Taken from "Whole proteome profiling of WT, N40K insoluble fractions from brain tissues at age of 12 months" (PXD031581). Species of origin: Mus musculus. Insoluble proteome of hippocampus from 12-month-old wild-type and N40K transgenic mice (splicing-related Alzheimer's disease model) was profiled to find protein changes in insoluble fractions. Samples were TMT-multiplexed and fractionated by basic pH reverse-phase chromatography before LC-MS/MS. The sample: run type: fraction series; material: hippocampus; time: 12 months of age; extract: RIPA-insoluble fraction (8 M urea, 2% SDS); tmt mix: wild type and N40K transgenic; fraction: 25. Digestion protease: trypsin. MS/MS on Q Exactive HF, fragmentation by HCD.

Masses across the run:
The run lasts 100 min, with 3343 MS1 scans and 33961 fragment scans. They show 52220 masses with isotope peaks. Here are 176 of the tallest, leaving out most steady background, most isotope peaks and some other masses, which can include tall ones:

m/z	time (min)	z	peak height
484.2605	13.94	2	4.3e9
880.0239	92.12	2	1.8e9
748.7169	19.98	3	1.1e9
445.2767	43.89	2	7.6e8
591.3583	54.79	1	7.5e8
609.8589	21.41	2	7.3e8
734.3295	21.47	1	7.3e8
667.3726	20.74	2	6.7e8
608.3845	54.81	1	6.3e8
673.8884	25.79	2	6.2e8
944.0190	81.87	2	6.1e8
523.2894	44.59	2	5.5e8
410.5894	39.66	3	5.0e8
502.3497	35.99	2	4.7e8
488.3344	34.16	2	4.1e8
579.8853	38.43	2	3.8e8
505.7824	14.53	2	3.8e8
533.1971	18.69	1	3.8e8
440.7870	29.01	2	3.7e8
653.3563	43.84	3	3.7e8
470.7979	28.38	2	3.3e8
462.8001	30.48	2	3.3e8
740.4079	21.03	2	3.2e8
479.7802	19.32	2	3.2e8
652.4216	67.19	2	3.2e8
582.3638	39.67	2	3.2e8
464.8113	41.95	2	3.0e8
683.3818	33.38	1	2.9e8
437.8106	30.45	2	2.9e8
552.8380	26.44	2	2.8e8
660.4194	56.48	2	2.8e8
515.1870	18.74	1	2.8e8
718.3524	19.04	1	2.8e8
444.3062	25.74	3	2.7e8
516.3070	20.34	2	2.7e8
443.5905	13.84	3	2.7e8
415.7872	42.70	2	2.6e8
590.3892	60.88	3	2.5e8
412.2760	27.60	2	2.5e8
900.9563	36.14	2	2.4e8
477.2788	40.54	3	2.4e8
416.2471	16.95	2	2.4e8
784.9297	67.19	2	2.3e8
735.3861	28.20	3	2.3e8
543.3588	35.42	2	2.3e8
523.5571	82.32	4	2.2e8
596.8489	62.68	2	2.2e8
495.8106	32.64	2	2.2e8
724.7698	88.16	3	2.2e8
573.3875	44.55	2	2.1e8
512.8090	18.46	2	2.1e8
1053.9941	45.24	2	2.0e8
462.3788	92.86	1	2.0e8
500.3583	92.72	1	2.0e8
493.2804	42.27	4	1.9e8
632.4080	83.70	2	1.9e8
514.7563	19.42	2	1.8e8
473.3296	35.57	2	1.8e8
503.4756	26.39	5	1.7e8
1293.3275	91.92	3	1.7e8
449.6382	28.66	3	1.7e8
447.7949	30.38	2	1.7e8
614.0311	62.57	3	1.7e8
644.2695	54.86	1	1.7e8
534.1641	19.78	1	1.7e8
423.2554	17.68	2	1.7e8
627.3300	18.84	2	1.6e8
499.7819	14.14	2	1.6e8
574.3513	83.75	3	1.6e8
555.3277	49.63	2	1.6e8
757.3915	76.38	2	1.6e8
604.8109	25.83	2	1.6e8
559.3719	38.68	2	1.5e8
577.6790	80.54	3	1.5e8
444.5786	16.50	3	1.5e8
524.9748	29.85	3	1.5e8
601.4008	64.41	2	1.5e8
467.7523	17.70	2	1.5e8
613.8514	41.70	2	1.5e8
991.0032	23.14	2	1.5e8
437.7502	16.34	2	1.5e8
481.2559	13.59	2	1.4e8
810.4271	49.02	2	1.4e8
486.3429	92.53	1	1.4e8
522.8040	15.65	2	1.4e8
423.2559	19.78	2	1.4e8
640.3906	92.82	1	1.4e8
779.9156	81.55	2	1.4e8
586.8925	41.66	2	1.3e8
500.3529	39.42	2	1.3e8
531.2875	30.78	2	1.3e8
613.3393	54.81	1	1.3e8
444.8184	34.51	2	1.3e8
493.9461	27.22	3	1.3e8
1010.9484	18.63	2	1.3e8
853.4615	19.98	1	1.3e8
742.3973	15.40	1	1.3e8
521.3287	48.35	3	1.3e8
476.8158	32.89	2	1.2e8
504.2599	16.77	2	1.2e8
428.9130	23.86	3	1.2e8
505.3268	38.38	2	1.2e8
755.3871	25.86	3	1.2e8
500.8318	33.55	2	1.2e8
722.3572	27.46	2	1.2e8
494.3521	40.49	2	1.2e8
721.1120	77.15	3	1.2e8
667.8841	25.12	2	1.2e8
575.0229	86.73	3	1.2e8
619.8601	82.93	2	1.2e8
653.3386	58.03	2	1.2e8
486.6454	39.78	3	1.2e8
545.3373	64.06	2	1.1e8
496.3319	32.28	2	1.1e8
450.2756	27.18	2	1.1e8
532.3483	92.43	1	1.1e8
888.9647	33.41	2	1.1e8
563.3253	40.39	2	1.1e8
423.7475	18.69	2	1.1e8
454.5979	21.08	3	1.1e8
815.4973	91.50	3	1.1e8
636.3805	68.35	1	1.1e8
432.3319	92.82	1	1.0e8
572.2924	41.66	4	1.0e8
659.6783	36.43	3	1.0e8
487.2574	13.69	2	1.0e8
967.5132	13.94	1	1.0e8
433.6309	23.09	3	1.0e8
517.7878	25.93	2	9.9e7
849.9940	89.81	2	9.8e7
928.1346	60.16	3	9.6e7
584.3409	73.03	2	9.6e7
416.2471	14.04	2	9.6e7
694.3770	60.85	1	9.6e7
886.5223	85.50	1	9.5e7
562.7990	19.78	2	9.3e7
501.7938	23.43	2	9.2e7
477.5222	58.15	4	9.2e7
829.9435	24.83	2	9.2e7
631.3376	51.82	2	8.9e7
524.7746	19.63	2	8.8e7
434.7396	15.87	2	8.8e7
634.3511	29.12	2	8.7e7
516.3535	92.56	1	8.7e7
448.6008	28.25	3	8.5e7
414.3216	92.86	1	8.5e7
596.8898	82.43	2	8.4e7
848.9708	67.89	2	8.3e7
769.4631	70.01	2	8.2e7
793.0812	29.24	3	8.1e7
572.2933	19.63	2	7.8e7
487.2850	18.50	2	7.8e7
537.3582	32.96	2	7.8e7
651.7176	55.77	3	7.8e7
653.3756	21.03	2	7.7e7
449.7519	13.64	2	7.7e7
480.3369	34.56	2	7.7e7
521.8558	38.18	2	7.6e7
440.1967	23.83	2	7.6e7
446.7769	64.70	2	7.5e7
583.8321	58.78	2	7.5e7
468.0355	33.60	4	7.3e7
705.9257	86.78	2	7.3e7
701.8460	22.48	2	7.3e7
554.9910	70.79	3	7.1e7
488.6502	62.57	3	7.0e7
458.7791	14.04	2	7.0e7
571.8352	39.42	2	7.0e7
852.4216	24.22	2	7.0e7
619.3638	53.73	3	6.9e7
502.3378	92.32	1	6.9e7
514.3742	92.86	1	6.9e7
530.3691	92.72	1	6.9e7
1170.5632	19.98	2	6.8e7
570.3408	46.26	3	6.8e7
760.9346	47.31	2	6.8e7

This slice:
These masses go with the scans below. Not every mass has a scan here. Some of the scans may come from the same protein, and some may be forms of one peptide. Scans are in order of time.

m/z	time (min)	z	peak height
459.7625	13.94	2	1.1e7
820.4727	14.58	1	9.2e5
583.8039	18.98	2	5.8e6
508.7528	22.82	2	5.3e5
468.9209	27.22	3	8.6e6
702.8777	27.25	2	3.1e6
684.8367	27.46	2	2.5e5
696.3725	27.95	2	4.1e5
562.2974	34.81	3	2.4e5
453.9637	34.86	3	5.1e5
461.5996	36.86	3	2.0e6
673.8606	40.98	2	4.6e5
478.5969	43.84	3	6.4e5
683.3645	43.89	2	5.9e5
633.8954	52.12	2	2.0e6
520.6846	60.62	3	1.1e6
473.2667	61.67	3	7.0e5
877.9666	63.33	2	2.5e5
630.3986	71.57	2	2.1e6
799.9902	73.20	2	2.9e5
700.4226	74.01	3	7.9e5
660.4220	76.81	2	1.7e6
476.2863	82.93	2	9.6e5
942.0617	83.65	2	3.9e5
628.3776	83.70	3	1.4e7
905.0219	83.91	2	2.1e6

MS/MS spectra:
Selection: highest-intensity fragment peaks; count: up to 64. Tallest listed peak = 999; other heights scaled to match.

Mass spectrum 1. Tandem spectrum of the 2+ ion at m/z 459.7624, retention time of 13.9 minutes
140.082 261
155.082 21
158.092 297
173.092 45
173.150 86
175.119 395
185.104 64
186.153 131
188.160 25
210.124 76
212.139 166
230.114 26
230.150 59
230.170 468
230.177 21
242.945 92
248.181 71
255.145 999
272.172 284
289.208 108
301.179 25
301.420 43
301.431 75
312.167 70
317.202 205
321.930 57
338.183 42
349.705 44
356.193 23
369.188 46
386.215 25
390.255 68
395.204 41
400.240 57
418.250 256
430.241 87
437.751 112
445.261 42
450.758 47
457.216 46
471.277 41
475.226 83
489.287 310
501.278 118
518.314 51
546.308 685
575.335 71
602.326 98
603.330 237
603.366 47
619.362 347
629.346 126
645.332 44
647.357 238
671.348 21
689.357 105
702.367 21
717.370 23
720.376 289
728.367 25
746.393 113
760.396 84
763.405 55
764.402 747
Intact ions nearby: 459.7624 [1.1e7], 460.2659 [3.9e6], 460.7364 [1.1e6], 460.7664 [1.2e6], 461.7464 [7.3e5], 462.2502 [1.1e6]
Peak identities: {"y1": 175.119, "y2": 272.172, "y4": 430.241, "y5": 501.278, "y6": 602.326, "b1": 317.202, "b2": 418.250, "b3": 489.287, "b4": 546.308, "b5": 647.357, "y1-17": 158.092, "y2-17": 255.145, "y3-17": 356.193, "b2-18": 400.240, "b3-18": 471.277, "b5-18": 629.346, "a1": 289.208, "a2": 390.255, "a4": 518.314, "a5": 619.362, "prec-18^2+": 450.758, "int TA-18": 155.082, "int TA": 173.092, "int TAG": 230.114, "intact tag": 230.170}
Possible identities:
1. [+229.1629]-STAGTPR (prob. 0.90)

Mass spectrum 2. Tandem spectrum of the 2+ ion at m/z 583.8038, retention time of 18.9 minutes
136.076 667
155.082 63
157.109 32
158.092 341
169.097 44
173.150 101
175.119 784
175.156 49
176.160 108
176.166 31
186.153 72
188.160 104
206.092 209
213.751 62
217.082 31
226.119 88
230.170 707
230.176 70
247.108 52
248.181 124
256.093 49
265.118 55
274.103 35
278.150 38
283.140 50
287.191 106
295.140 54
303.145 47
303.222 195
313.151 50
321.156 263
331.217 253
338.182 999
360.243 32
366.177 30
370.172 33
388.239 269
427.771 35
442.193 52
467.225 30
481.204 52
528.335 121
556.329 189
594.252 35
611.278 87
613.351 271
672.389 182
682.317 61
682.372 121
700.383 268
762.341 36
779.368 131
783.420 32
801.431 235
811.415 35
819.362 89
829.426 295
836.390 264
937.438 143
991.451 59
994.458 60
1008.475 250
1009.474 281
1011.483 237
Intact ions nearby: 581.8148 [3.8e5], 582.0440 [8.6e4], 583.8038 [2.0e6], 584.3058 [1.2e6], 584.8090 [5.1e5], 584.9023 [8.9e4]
Peak identities: {"y1": 175.119, "y2": 338.182, "y3": 467.225, "y5": 611.278, "y6": 682.317, "y7": 779.368, "y8": 836.390, "b1": 331.217, "b2": 388.239, "b4": 556.329, "b5": 613.351, "b6": 700.383, "b7": 829.426, "y1-18": 157.109, "y1-17": 158.092, "y2-17": 321.156, "y5-17": 594.252, "y7-17": 762.341, "y8-17": 819.362, "b6-18": 682.372, "b7-18": 811.415, "a1": 303.222, "a2": 360.243, "a4": 528.335, "a6": 672.389, "a7": 801.431, "int GP": 155.082, "int PA": 169.097, "int SE": 217.082, "int GPA": 226.119, "int GSE-18": 256.093, "int GSE": 274.103, "int GPAG": 283.140, "int PAGS": 313.151, "int PAGSE": 442.193, "imm(Y)": 136.076, "intact tag": 230.170}
Possible identities:
1. [+229.1629]-TGPAGSEYR (prob. 0.99)

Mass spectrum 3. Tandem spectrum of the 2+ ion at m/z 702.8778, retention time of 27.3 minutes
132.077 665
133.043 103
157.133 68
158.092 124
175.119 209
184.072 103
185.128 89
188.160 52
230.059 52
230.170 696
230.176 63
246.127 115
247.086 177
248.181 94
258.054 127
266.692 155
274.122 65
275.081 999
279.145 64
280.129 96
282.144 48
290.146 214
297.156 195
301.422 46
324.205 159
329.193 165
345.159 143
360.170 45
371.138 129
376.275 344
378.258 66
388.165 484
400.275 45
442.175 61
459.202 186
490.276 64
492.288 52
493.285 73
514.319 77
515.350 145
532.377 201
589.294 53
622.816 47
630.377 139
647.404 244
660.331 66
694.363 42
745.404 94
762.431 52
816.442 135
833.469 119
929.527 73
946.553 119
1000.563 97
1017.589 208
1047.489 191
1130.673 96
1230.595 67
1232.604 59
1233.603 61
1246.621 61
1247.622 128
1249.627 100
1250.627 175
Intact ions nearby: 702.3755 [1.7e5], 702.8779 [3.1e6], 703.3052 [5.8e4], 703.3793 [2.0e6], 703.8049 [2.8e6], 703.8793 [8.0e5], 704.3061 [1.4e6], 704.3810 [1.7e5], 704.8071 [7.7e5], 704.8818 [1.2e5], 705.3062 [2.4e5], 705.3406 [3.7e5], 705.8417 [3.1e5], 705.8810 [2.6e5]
Peak identities: {"y1": 376.275, "y2": 532.377, "y3": 647.404, "y4": 762.431, "y5": 833.469, "y6": 946.553, "y7": 1017.589, "y8": 1130.673, "b2": 275.081, "b3": 388.165, "b4": 459.202, "y2-17": 515.350, "y3-17": 630.377, "y4-17": 745.404, "y5-17": 816.442, "y6-17": 929.527, "y7-17": 1000.563, "b2-17": 258.054, "b3-17": 371.138, "b4-17": 442.175, "a2": 247.086, "a3": 360.170, "prec-17^2+": 694.363, "int LA-28": 157.133, "int LA": 185.128, "int C[+57.0215]L-28": 246.127, "int C[+57.0215]L": 274.122, "int C[+57.0215]LA": 345.159, "imm(C(cam))": 133.043, "intact tag": 230.170}
Possible identities:
1. NC[+57.0215]LALADDRK[+229.1629] (prob. 0.99)

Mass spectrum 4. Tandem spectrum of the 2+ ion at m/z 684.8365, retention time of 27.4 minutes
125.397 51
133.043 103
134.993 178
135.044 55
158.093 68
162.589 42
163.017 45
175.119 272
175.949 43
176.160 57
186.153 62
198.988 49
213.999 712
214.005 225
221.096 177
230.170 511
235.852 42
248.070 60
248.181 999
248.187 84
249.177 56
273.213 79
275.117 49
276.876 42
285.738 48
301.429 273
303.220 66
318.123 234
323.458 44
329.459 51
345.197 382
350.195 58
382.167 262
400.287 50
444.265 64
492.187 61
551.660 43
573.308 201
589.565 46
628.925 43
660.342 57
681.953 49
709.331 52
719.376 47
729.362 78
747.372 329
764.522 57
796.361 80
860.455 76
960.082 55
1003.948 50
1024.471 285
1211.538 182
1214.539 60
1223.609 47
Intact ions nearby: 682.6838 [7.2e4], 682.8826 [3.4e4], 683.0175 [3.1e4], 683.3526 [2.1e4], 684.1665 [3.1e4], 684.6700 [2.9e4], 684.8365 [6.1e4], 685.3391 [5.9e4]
Peak identities: {"y1": 175.119, "y6": 709.331, "y7": 796.361, "y9": 1024.471, "b1": 345.197, "b2": 444.265, "b3": 573.308, "b4": 660.342, "b5": 747.372, "b6": 860.455, "y1-17": 158.093, "y2-17": 318.123, "y4-17": 492.187, "b5-18": 729.362, "a5": 719.376, "imm(C(cam))": 133.043, "intact tag": 230.170}
Possible identities:
1. [+229.1629]-DVESSLSSC[+57.0215]R (prob. 0.99)

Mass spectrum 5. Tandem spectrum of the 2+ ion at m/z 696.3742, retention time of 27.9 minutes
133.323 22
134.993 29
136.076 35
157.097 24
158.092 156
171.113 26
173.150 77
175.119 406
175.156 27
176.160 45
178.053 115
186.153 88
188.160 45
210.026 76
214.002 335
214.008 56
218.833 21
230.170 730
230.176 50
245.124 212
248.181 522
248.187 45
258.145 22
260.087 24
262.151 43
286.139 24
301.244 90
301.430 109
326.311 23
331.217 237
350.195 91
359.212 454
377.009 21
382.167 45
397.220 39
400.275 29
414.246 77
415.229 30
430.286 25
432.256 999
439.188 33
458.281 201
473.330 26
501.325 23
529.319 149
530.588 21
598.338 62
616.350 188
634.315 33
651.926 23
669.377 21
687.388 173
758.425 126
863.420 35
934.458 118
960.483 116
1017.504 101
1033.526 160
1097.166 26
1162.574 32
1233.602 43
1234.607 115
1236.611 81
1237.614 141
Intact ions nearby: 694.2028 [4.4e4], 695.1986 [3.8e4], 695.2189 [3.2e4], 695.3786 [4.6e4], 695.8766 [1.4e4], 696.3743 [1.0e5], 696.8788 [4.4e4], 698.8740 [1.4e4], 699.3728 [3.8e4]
Peak identities: {"y1": 175.119, "y2": 262.151, "y4": 432.256, "y6": 634.315, "y9": 863.420, "y10": 934.458, "y11": 1033.526, "b1": 359.212, "b2": 458.281, "b3": 529.319, "b4": 616.350, "b5": 687.388, "b6": 758.425, "b8": 960.483, "b9": 1017.504, "y1-17": 158.092, "y2-17": 245.124, "y4-18": 414.246, "y4-17": 415.229, "b4-18": 598.338, "b5-18": 669.377, "a1": 331.217, "a2": 430.286, "a3": 501.325, "int VA": 171.113, "int VAS": 258.145, "int SDG": 260.087, "int DGL": 286.139, "intact tag": 230.170}
Possible identities:
1. [+229.1629]-EVASAASDGLSR (prob. 0.99)

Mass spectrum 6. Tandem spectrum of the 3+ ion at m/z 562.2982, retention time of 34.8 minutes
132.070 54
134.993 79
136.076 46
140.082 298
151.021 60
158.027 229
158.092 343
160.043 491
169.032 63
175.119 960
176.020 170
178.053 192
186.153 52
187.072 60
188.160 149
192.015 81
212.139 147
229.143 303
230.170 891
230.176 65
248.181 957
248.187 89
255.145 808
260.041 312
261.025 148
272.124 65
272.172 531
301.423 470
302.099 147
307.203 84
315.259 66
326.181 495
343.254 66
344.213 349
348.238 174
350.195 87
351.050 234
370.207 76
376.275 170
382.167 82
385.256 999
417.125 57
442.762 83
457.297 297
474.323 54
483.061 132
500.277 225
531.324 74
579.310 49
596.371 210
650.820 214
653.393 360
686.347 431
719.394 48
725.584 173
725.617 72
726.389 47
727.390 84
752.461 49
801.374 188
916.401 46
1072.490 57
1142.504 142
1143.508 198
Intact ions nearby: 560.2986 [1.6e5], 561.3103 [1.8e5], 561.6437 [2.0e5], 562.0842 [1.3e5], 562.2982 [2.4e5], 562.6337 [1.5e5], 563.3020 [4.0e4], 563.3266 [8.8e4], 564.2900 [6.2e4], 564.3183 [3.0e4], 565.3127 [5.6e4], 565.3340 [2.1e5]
Peak identities: {"y1": 175.119, "y2": 272.172, "y3": 385.256, "y6": 686.347, "y7": 801.374, "y8": 916.401, "y10": 1072.490, "b1": 344.213, "b2": 457.297, "b3^2+": 307.203, "b6^2+": 442.762, "b10^2+": 650.820, "y1-17": 158.092, "y2-17": 255.145, "b3-17": 596.371, "b4-17": 653.393, "b5-17": 752.461, "int GE": 187.072, "int GVD": 272.124, "int DGE": 302.099, "int DDGE": 417.125, "intact tag": 230.170}
Possible identities:
1. [+229.1629]-NLRGVDDGEDIPR (prob. 0.99)

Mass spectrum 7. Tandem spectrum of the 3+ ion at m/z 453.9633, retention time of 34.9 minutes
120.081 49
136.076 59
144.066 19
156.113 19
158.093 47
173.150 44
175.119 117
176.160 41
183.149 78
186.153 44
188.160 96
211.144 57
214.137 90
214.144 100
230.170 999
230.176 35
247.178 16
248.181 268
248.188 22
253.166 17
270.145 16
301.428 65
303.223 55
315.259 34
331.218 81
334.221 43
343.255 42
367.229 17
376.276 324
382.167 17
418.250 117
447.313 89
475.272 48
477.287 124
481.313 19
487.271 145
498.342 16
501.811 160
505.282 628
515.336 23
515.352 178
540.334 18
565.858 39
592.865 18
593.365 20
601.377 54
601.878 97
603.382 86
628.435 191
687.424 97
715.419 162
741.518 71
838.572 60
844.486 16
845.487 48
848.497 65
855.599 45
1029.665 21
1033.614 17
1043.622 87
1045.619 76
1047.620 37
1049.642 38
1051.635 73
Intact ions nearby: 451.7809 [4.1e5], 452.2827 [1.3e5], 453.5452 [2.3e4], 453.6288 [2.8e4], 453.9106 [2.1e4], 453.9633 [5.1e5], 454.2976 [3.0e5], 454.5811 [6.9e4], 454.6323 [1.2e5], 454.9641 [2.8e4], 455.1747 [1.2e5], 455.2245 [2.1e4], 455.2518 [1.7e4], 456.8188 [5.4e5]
Peak identities: {"y1": 376.276, "y5": 855.599, "y7": 1029.665, "y7^2+": 515.336, "b1": 331.218, "b2": 418.250, "b3": 505.282, "b5": 715.419, "y2-17": 515.352, "y3-17": 628.435, "y4-17": 741.518, "y5-17": 838.572, "b3-18": 487.271, "a1": 303.223, "a3": 477.287, "a5": 687.424, "intact tag": 230.170}
Possible identities:
1. [+229.1629]-TSSPLLRK[+229.1629] (prob. 0.99)

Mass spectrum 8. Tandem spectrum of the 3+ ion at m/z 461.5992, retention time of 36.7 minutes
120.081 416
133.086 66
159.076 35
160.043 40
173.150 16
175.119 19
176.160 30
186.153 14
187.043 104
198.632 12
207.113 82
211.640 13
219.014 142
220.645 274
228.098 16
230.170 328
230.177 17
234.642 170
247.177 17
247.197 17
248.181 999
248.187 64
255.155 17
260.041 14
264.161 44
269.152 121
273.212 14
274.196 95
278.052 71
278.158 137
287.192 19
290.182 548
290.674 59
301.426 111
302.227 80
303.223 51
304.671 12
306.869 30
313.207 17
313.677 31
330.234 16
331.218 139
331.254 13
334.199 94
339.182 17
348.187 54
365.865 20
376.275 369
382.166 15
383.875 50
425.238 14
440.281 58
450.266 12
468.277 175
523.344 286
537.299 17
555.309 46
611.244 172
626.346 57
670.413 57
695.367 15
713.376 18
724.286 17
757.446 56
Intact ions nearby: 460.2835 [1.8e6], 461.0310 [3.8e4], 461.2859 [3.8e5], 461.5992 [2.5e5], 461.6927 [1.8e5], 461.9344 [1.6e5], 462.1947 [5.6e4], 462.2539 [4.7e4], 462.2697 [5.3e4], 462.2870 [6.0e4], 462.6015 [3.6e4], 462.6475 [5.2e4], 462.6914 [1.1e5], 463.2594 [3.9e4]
Peak identities: {"y1": 376.275, "y2": 523.344, "y3": 670.413, "y4": 757.446, "b1": 331.218, "b2": 468.277, "b2^2+": 234.642, "b3": 555.309, "b3^2+": 278.158, "b4": 626.346, "b4^2+": 313.677, "b5": 713.376, "b2-18": 450.266, "b3-18": 537.299, "b3-18^2+": 269.152, "b4-18^2+": 304.671, "b5-18": 695.367, "b5-18^2+": 348.187, "a1": 303.223, "a2": 440.281, "imm(F)": 120.081, "intact tag": 230.170}
Possible identities:
1. [+229.1629]-THSASFFK[+229.1629] (prob. 0.99)

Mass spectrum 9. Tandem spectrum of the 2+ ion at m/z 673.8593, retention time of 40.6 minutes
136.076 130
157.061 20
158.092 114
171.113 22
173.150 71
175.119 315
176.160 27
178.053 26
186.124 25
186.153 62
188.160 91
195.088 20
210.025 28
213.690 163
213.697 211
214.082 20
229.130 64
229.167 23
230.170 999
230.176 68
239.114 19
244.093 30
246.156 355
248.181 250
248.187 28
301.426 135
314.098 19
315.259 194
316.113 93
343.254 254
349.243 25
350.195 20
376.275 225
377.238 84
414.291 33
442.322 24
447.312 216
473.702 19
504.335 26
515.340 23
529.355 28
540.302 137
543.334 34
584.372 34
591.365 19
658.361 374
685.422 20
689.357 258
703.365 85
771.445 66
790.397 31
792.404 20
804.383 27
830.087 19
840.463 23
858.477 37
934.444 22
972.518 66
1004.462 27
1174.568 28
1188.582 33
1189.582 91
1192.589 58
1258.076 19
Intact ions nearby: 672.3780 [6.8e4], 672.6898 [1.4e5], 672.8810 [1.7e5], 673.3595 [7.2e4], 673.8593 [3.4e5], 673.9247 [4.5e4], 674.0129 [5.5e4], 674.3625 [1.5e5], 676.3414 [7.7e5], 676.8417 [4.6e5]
Peak identities: {"y1": 175.119, "y2": 246.156, "y6": 689.357, "y7": 804.383, "y9": 1004.462, "b1": 343.254, "b2": 414.291, "b3": 543.334, "b4": 658.361, "b5": 771.445, "b6": 858.477, "b7": 972.518, "y1-17": 158.092, "y2-17": 229.130, "b6-18": 840.463, "a1": 315.259, "a3": 515.340, "int AED": 316.113, "intact tag": 230.170}
Possible identities:
1. [+229.1629]-LAEDLSNEAR (prob. 0.99)

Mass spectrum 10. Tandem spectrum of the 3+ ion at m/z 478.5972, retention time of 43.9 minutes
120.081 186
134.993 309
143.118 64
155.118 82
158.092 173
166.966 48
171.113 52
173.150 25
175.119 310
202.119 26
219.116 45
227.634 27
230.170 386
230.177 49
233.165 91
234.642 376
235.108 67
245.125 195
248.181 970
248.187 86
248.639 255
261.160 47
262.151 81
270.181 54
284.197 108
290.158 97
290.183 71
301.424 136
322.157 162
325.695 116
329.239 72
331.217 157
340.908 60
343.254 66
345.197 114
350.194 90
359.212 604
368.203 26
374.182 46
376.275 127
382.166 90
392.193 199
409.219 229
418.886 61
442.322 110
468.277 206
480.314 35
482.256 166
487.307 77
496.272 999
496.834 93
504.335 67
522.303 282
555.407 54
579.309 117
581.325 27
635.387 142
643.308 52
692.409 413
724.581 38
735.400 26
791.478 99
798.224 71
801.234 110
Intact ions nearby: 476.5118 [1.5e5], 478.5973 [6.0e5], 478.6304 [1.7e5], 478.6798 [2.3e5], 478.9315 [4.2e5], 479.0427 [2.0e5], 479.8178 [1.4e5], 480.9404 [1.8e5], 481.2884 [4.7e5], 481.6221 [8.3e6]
Peak identities: {"y1": 175.119, "y2": 262.151, "y3": 409.219, "y4": 522.303, "y5": 635.387, "y6": 692.409, "y7": 791.478, "b1": 359.212, "b2": 496.272, "b2^2+": 248.639, "b3": 643.308, "b3^2+": 322.157, "y1-17": 158.092, "y2-17": 245.125, "y3-17": 392.193, "b3-64": 579.309, "b5-64": 735.400, "a1": 331.217, "a2": 468.277, "int GI-28": 143.118, "int GI": 171.113, "int IF-28": 233.165, "int FS": 235.108, "int IF": 261.160, "int VGI": 270.181, "int GII": 284.197, "imm(F)": 120.081, "intact tag": 230.170}
Possible identities:
1. [+229.1629]-EHM[+15.9949]VGIIFSR (prob. 0.99)

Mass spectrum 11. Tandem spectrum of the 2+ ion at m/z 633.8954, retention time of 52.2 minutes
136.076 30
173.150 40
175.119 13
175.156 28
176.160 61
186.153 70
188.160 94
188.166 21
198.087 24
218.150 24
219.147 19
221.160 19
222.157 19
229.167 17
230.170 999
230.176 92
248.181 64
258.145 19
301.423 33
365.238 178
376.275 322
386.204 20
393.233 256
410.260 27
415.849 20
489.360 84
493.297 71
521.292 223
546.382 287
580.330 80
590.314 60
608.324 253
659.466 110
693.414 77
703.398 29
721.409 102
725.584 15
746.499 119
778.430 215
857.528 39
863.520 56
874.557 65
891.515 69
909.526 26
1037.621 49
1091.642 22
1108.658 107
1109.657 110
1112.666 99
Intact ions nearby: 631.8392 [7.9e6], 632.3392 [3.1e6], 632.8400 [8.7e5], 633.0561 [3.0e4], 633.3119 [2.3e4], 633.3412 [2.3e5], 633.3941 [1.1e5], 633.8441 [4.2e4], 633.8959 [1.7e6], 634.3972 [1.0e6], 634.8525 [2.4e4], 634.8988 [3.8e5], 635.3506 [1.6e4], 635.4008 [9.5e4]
Peak identities: {"y1": 376.275, "y2": 489.360, "y3": 546.382, "y4": 659.466, "y5": 746.499, "y6": 874.557, "b1": 393.233, "b2": 521.292, "b3": 608.324, "b4": 721.409, "b5": 778.430, "b6": 891.515, "y6-17": 857.528, "b3-18": 590.314, "b4-18": 703.398, "a1": 365.238, "a2": 493.297, "a3": 580.330, "a4": 693.414, "a6": 863.520, "int SLG": 258.145, "int QSLG": 386.204, "imm(Y)": 136.076, "intact tag": 230.170}
Possible identities:
1. [+229.1629]-YQSLGIK[+229.1629] (prob. 0.99)

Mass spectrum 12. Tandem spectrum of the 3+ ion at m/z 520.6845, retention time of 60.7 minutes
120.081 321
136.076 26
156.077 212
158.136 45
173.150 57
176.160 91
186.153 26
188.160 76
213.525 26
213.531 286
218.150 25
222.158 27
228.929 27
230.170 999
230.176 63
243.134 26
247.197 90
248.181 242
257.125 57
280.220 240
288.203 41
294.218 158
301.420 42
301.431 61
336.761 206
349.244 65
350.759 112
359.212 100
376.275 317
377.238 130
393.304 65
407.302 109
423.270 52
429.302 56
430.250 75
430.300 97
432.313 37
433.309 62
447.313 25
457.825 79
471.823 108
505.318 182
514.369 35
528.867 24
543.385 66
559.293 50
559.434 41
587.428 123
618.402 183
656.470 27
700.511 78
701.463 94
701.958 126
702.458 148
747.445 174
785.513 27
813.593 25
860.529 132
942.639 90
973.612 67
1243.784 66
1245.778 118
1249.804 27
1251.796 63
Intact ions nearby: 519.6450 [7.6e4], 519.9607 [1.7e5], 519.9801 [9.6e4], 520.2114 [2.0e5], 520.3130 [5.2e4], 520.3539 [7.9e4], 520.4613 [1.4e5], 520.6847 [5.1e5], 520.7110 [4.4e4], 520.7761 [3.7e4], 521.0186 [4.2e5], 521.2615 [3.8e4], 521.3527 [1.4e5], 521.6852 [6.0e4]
Peak identities: {"y1": 376.275, "y2": 505.318, "y3": 618.402, "y4": 747.445, "y5": 860.529, "y6": 973.612, "b1": 587.428, "b1^2+": 294.218, "b2": 700.511, "b2^2+": 350.759, "b3": 813.593, "b3^2+": 407.302, "b4": 942.639, "b4^2+": 471.823, "a1": 559.434, "intact tag": 230.170}
Possible identities:
1. [+229.1629]-K[+229.1629]LLELEK[+229.1629] (prob. 0.70)
2. [+229.1629]-K[+229.1629]IIELEK[+229.1629] (prob. 0.30)
Mass alone cannot separate the I and L versions.

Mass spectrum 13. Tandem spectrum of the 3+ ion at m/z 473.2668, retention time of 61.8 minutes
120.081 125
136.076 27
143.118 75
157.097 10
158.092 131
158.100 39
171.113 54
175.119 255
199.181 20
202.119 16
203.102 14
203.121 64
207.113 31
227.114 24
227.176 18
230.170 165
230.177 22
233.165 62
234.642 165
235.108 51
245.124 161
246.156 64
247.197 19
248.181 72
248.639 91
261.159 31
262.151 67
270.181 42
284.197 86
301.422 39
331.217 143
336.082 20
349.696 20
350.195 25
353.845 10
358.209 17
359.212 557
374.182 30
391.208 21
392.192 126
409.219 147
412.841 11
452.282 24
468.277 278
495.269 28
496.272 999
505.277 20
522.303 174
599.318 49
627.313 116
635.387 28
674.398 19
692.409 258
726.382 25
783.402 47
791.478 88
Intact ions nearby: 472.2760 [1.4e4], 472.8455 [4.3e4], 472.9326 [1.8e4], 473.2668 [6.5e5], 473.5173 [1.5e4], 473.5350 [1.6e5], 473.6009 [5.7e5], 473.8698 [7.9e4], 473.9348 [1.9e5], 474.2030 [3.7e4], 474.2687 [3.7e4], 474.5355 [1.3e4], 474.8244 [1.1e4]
Relative to scan 10, this peptide measures about 15.99 Da lighter. The peaks in common include scan 10's b2^2+, y1, y2, y3, y4, y5, y6 and y7. Shifted by that mass: that scan's b3 to 627.313.
Peak identities: {"y1": 175.119, "y2": 262.151, "y3": 409.219, "y4": 522.303, "y5": 635.387, "y6": 692.409, "y7": 791.478, "b1": 359.212, "b2": 496.272, "b2^2+": 248.639, "b3": 627.313, "b4": 726.382, "b5": 783.402, "y1-17": 158.092, "y2-17": 245.124, "y3-18": 391.208, "y3-17": 392.192, "y4-17": 505.277, "y6-18": 674.398, "a1": 331.217, "a2": 468.277, "a3": 599.318, "int GI-28": 143.118, "int VG": 157.097, "int GI": 171.113, "int II-28": 199.181, "int FS-28": 207.113, "int II": 227.176, "int IF-28": 233.165, "int FS": 235.108, "int IF": 261.159, "int VGI": 270.181, "int GII": 284.197, "imm(F)": 120.081, "intact tag": 230.170}
Possible identities:
1. [+229.1629]-EHMVGIIFSR (prob. 0.99)

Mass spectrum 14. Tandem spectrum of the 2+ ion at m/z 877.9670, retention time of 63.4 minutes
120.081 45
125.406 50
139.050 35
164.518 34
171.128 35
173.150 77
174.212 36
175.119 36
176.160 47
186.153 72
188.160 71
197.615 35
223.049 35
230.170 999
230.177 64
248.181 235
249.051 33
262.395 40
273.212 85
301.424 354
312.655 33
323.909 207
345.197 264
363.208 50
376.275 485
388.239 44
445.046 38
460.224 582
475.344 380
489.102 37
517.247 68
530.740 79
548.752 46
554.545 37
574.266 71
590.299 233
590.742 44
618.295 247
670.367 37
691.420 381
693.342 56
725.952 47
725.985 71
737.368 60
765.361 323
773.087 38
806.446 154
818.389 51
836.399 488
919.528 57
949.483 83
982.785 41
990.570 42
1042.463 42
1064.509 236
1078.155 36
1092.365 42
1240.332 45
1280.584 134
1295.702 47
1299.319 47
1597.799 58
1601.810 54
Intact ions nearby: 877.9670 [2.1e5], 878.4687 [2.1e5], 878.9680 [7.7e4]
Peak identities: {"y1": 376.275, "y2": 475.344, "y4": 691.420, "y5": 806.446, "y6": 919.528, "y7": 990.570, "y10": 1295.702, "b1": 345.197, "b2": 460.224, "b3": 517.247, "b4": 618.295, "b5": 765.361, "b6": 836.399, "b7": 949.483, "b8": 1064.509, "b10": 1280.584, "b6-18": 818.389, "a4": 590.299, "a5": 737.368, "imm(F)": 120.081, "intact tag": 230.170}
Possible identities:
1. [+229.1629]-DDGTFALDSEVK[+229.1629] (prob. 0.99)

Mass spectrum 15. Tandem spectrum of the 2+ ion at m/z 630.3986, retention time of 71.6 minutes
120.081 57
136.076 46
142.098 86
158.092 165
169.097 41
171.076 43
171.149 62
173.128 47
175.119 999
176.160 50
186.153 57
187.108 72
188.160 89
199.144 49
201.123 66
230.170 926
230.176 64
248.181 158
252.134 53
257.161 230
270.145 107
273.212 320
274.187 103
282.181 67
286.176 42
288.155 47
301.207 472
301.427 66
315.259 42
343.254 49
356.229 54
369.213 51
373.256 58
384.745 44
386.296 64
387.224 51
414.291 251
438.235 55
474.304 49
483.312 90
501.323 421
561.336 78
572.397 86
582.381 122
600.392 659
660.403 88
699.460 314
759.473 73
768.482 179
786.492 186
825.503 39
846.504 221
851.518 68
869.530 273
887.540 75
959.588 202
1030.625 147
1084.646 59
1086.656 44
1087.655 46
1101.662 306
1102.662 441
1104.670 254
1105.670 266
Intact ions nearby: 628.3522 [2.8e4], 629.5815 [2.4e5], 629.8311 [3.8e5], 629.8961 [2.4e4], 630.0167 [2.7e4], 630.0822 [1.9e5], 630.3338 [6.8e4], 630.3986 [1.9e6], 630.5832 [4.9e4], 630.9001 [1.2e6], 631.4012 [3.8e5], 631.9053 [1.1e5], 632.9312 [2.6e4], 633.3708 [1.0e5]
Peak identities: {"y1": 175.119, "y2": 274.187, "y3": 373.256, "y4": 474.304, "y5": 561.336, "y6": 660.403, "y7": 759.473, "y8": 846.504, "y9": 959.588, "b1": 301.207, "b2": 414.291, "b3": 501.323, "b4": 600.392, "b5": 699.460, "b6": 786.492, "b7": 887.540, "y1-17": 158.092, "y2-17": 257.161, "y3-17": 356.229, "b3-18": 483.312, "b4-18": 582.381, "b6-18": 768.482, "b7-18": 869.530, "a1": 273.212, "a2": 386.296, "a4": 572.397, "int SV-18": 169.097, "int VV-28": 171.149, "int LS-28": 173.128, "int SV": 187.108, "int VV": 199.144, "int LS": 201.123, "int VST-18": 270.145, "int SVV": 286.176, "int VST": 288.155, "int VVST": 387.224, "intact tag": 230.170}
Possible identities:
1. [+229.1629]-ALSVVSTVVR (prob. 0.99)

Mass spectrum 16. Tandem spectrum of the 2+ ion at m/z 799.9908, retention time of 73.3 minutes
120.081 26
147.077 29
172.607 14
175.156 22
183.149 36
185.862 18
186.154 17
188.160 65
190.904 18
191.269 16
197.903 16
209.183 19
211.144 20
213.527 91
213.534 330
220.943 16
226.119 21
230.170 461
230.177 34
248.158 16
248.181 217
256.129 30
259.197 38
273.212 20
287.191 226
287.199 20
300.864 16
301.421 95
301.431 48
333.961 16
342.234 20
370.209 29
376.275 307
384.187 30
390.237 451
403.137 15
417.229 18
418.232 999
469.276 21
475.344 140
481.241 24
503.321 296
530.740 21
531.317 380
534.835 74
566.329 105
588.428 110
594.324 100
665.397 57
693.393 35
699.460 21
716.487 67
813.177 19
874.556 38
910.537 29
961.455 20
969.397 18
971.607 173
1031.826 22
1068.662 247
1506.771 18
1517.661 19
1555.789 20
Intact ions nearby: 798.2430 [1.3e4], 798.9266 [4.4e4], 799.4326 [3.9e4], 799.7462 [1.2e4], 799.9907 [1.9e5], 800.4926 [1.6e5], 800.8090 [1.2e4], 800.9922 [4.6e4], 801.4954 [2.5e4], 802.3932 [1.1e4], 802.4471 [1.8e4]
Peak identities: {"y1": 376.275, "y2": 475.344, "y3": 588.428, "y4": 716.487, "y6": 874.556, "y7": 971.607, "y8": 1068.662, "y8^2+": 534.835, "b1": 287.191, "b2": 418.232, "b3": 531.317, "y4-17": 699.460, "a1": 259.197, "a2": 390.237, "a3": 503.321, "int IP-28": 183.149, "int IP": 211.144, "int PGT": 256.129, "int PGTQ": 384.187, "int PPGTQ": 481.241, "int PPGTQL": 594.324, "intact tag": 230.170}
Possible identities:
1. [+229.1629]-GMIPPGTQLVK[+229.1629] (prob. 0.99)

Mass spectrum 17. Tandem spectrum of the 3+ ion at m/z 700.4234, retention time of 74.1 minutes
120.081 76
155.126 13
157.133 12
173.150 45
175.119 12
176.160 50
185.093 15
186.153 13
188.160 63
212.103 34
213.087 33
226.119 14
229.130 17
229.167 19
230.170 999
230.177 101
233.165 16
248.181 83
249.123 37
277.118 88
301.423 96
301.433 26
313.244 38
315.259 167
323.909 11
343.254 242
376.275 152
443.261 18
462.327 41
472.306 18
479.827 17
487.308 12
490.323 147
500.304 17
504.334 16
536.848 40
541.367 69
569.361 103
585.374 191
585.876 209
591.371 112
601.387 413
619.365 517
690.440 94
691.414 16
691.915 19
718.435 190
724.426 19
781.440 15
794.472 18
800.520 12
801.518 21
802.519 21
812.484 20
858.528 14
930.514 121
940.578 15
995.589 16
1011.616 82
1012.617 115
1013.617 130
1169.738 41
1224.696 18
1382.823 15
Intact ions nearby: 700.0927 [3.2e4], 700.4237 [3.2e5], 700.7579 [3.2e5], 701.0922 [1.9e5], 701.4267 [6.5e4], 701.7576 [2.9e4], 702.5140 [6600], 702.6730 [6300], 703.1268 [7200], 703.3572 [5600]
Peak identities: {"y1": 376.275, "y2": 504.334, "y3": 601.387, "y4^2+": 479.827, "y5^2+": 536.848, "y6": 1169.738, "y6^2+": 585.374, "y8^2+": 691.414, "b1": 343.254, "b2": 490.323, "b3": 619.365, "b4": 718.435, "b6": 930.514, "y2-17": 487.308, "a1": 315.259, "a2": 462.327, "a3": 591.371, "a4": 690.440, "int PD-28": 185.093, "int PN": 212.103, "int PD": 213.087, "int PQ": 226.119, "int FE-28": 249.123, "int FE": 277.118, "int NK[+229.1629]": 472.306, "int PNK[+229.1629]": 569.361, "int PDPNK[+229.1629]": 781.440, "int PNK[+229.1629]PQ": 794.472, "imm(F)": 120.081, "intact tag": 230.170, "y6^2+ iso1": 585.876, "y8^2+ iso1": 691.915}
Possible identities:
1. [+229.1629]-LFEVPDPNK[+229.1629]PQK[+229.1629] (prob. 0.99)

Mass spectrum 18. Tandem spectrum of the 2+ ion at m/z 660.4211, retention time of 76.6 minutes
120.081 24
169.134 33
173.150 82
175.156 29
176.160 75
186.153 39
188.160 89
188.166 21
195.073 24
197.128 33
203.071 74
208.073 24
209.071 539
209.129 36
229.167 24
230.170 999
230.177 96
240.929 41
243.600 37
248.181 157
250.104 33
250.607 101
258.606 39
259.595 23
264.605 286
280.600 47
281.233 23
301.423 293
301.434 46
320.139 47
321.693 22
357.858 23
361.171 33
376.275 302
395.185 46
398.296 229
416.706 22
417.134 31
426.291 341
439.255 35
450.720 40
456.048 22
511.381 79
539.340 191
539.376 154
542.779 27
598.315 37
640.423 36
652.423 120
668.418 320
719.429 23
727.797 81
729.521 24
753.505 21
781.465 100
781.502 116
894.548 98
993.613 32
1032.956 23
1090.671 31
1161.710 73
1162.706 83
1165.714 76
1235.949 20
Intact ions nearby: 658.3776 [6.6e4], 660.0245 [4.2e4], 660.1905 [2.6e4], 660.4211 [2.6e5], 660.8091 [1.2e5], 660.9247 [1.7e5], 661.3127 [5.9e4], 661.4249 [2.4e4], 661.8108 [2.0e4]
Peak identities: {"y1": 376.275, "y2": 539.340, "y3": 652.423, "y4": 781.465, "y5": 894.548, "y6": 993.613, "b2": 426.291, "b3": 539.376, "b4": 668.418, "b5": 781.502, "a2": 398.296, "a3": 511.381, "a4": 640.423, "a5": 753.505, "intact tag": 230.170}
Possible identities:
1. [+229.1629]-PVIELYK[+229.1629] (prob. 0.99)

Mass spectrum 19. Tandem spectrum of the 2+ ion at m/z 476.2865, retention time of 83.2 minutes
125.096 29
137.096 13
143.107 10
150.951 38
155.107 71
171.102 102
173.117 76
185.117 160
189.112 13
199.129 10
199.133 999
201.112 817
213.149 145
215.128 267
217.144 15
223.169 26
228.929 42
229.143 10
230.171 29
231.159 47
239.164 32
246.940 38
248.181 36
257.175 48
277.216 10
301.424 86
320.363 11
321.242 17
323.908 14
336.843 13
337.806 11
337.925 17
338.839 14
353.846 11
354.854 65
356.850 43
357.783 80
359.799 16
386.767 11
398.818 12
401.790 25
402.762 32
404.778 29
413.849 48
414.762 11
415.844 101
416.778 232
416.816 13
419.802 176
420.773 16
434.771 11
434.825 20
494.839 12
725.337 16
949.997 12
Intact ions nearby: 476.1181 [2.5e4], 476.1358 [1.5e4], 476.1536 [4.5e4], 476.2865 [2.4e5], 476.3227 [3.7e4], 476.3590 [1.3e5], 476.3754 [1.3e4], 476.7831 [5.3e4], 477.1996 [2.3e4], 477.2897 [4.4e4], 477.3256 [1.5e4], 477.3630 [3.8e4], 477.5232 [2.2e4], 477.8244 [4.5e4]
Peak identities: none made
Possible identities: no confident match

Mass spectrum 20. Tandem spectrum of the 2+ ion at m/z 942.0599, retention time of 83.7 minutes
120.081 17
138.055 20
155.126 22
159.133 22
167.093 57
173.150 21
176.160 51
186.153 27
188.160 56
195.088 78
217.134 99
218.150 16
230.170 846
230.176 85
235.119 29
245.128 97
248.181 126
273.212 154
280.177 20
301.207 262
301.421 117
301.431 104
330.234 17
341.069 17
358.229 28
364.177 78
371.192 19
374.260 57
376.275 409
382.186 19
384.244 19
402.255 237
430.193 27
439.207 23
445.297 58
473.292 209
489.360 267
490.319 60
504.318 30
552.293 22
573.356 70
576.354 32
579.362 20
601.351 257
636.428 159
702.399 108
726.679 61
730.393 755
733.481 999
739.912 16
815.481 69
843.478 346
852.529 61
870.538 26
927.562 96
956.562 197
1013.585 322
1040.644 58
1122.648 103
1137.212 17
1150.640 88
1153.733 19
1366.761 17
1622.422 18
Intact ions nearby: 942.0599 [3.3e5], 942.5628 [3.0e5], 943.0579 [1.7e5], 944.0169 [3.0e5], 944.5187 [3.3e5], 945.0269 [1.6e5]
Peak identities: {"y1": 376.275, "y2": 489.360, "y3": 636.428, "y4": 733.481, "y5": 870.538, "y6": 927.562, "y7": 1040.644, "y8": 1153.733, "b1": 301.207, "b2": 402.255, "b3": 473.292, "b4": 601.351, "b5": 730.393, "b6": 843.478, "b7": 956.562, "b8": 1013.585, "b9": 1150.640, "b2-18": 384.244, "a1": 273.212, "a2": 374.260, "a3": 445.297, "a4": 573.356, "a5": 702.399, "a6": 815.481, "a9": 1122.648, "int GH-28": 167.093, "int GH": 195.088, "int PF-28": 217.134, "int HP": 235.119, "int PF": 245.128, "int QEL": 371.192, "int HPF": 382.186, "int TAQE": 430.193, "int GHPF": 439.207, "imm(F)": 120.081, "intact tag": 230.170}
Possible identities:
1. [+229.1629]-ATAQELLGHPFLK[+229.1629] (prob. 0.99)

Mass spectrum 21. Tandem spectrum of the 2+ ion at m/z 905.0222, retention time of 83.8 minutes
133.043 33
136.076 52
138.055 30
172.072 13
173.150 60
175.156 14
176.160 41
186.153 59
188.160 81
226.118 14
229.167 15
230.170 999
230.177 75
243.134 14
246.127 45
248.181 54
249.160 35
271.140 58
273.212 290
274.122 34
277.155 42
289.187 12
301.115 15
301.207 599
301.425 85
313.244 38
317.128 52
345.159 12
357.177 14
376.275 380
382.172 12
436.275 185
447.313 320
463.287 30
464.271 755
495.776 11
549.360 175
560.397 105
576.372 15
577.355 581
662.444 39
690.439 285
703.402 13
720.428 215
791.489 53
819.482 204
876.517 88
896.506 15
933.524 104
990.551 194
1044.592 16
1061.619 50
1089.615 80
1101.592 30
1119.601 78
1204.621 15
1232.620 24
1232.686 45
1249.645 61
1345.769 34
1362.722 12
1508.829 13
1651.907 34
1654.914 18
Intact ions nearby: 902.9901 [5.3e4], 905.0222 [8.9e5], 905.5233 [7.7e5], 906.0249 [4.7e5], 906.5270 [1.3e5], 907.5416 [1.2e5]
Peak identities: {"y1": 376.275, "y2": 447.313, "y3": 560.397, "y4": 720.428, "y6": 876.517, "y8": 1119.601, "y9": 1232.686, "y10": 1345.769, "y11": 1508.829, "b1": 301.207, "b2": 464.271, "b3": 577.355, "b4": 690.439, "b5": 819.482, "b6": 933.524, "b7": 990.551, "b8": 1089.615, "b9": 1249.645, "b10": 1362.722, "y4-17": 703.402, "y8-18": 1101.592, "b9-17": 1232.620, "a1": 273.212, "a2": 436.275, "a3": 549.360, "a4": 662.444, "a5": 791.489, "a8": 1061.619, "prec-17^2+": 896.506, "int NG": 172.072, "int LE": 243.134, "int C[+57.0215]I-28": 246.127, "int YL-28": 249.160, "int NGV": 271.140, "int C[+57.0215]I": 274.122, "int YL": 277.155, "int ENG": 301.115, "int GVC[+57.0215]": 317.128, "int C[+57.0215]IA": 345.159, "int LEN": 357.177, "imm(C(cam))": 133.043, "imm(Y)": 136.076, "intact tag": 230.170}
Possible identities:
1. [+229.1629]-AYLLENGVC[+57.0215]IAK[+229.1629] (prob. 0.99)

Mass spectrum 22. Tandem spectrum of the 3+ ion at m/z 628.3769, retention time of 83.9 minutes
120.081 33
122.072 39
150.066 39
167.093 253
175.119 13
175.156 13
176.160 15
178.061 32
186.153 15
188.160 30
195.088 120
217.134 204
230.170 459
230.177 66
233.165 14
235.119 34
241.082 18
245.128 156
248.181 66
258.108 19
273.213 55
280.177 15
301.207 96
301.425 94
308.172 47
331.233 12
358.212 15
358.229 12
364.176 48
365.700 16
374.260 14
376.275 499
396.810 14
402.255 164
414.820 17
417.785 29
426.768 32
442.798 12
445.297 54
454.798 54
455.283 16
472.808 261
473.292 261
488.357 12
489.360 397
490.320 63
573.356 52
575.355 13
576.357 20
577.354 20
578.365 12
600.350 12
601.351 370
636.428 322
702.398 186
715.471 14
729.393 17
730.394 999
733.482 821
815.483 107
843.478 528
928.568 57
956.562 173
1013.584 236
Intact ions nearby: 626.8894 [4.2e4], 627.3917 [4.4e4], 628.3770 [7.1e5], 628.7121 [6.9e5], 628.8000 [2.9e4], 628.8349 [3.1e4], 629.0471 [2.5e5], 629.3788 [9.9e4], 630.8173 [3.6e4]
Same neutral mass as scan 20, at another charge and at about the same time. Recurring here: scan 20's b5, b6, b7, b8, y1, y2, y3 and y4.
Peak identities: {"y1": 376.275, "y2": 489.360, "y3": 636.428, "y4": 733.482, "b1": 301.207, "b2": 402.255, "b3": 473.292, "b4": 601.351, "b5": 730.394, "b6": 843.478, "b7": 956.562, "b8": 1013.584, "y4-18": 715.471, "b3-18": 455.283, "a1": 273.213, "a2": 374.260, "a3": 445.297, "a4": 573.356, "a5": 702.398, "a6": 815.483, "a7": 928.568, "int GH-28": 167.093, "int GH": 195.088, "int PF-28": 217.134, "int HP": 235.119, "int PF": 245.128, "int QE": 258.108, "int LGH": 308.172, "int PFL": 358.212, "imm(F)": 120.081, "intact tag": 230.170}
Possible identities:
1. [+229.1629]-ATAQELLGHPFLK[+229.1629] (prob. 0.99)

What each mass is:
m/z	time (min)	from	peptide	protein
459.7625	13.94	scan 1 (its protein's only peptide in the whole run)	[+229.1629]-STAGTPR	Grid2 (rests on one peptide)
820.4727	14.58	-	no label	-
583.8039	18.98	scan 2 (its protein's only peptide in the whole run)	[+229.1629]-TGPAGSEYR	Plrg1 (rests on one peptide)
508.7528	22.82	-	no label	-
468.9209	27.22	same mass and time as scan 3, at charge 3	NC[+57.0215]LALADDRK[+229.1629]	Macroh2a1
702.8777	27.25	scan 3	NC[+57.0215]LALADDRK[+229.1629]	Macroh2a1
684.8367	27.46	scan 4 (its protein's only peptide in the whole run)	[+229.1629]-DVESSLSSC[+57.0215]R	Abca1 (rests on one peptide)
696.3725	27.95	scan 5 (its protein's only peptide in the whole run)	[+229.1629]-EVASAASDGLSR	Plekho2 (rests on one peptide)
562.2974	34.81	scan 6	[+229.1629]-NLRGVDDGEDIPR	Iqsec1
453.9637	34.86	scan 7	[+229.1629]-TSSPLLRK[+229.1629]	Ndufv3
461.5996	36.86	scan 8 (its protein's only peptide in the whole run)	[+229.1629]-THSASFFK[+229.1629]	Ddt (rests on one peptide)
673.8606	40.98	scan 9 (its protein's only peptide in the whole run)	[+229.1629]-LAEDLSNEAR	Mrs2 (rests on one peptide)
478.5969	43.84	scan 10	[+229.1629]-EHM[+15.9949]VGIIFSR	Mycbp2
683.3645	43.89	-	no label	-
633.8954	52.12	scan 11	[+229.1629]-YQSLGIK[+229.1629]	Mycbp2
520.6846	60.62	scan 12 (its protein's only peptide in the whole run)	[+229.1629]-K[+229.1629]LLELEK[+229.1629] (I or L uncertain)	Clip1 (or a close relative) (rests on one peptide)
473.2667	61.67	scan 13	[+229.1629]-EHMVGIIFSR	Mycbp2
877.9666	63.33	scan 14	[+229.1629]-DDGTFALDSEVK[+229.1629]	Deptor
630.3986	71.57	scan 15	[+229.1629]-ALSVVSTVVR	Mycbp2
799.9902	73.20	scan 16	[+229.1629]-GMIPPGTQLVK[+229.1629]	Mycbp2
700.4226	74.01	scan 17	[+229.1629]-LFEVPDPNK[+229.1629]PQK[+229.1629]	Iqsec1
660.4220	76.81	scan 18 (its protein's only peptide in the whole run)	[+229.1629]-PVIELYK[+229.1629]	Ak4 (rests on one peptide)
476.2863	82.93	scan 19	no label	-
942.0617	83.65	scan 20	[+229.1629]-ATAQELLGHPFLK[+229.1629]	Pak5
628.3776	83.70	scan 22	[+229.1629]-ATAQELLGHPFLK[+229.1629]	Pak5
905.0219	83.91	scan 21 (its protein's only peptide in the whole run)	[+229.1629]-AYLLENGVC[+57.0215]IAK[+229.1629]	Rims4 (rests on one peptide)

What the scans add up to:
- Scans 6 and 17: 2 peptides of IQ motif and SEC7 domain-containing protein 1 (Iqsec1, Q8R0S2). These scans cover residues 683-695 and 757-768 of its 961 residues.
- Scans 10, 11, 13, 15 and 16: 4 peptides of E3 ubiquitin-protein ligase MYCBP2 (Mycbp2, Q7TPH6). These scans cover residues 556-562, 1906-1915, 2443-2453 and 4021-4030 of its 4749 residues.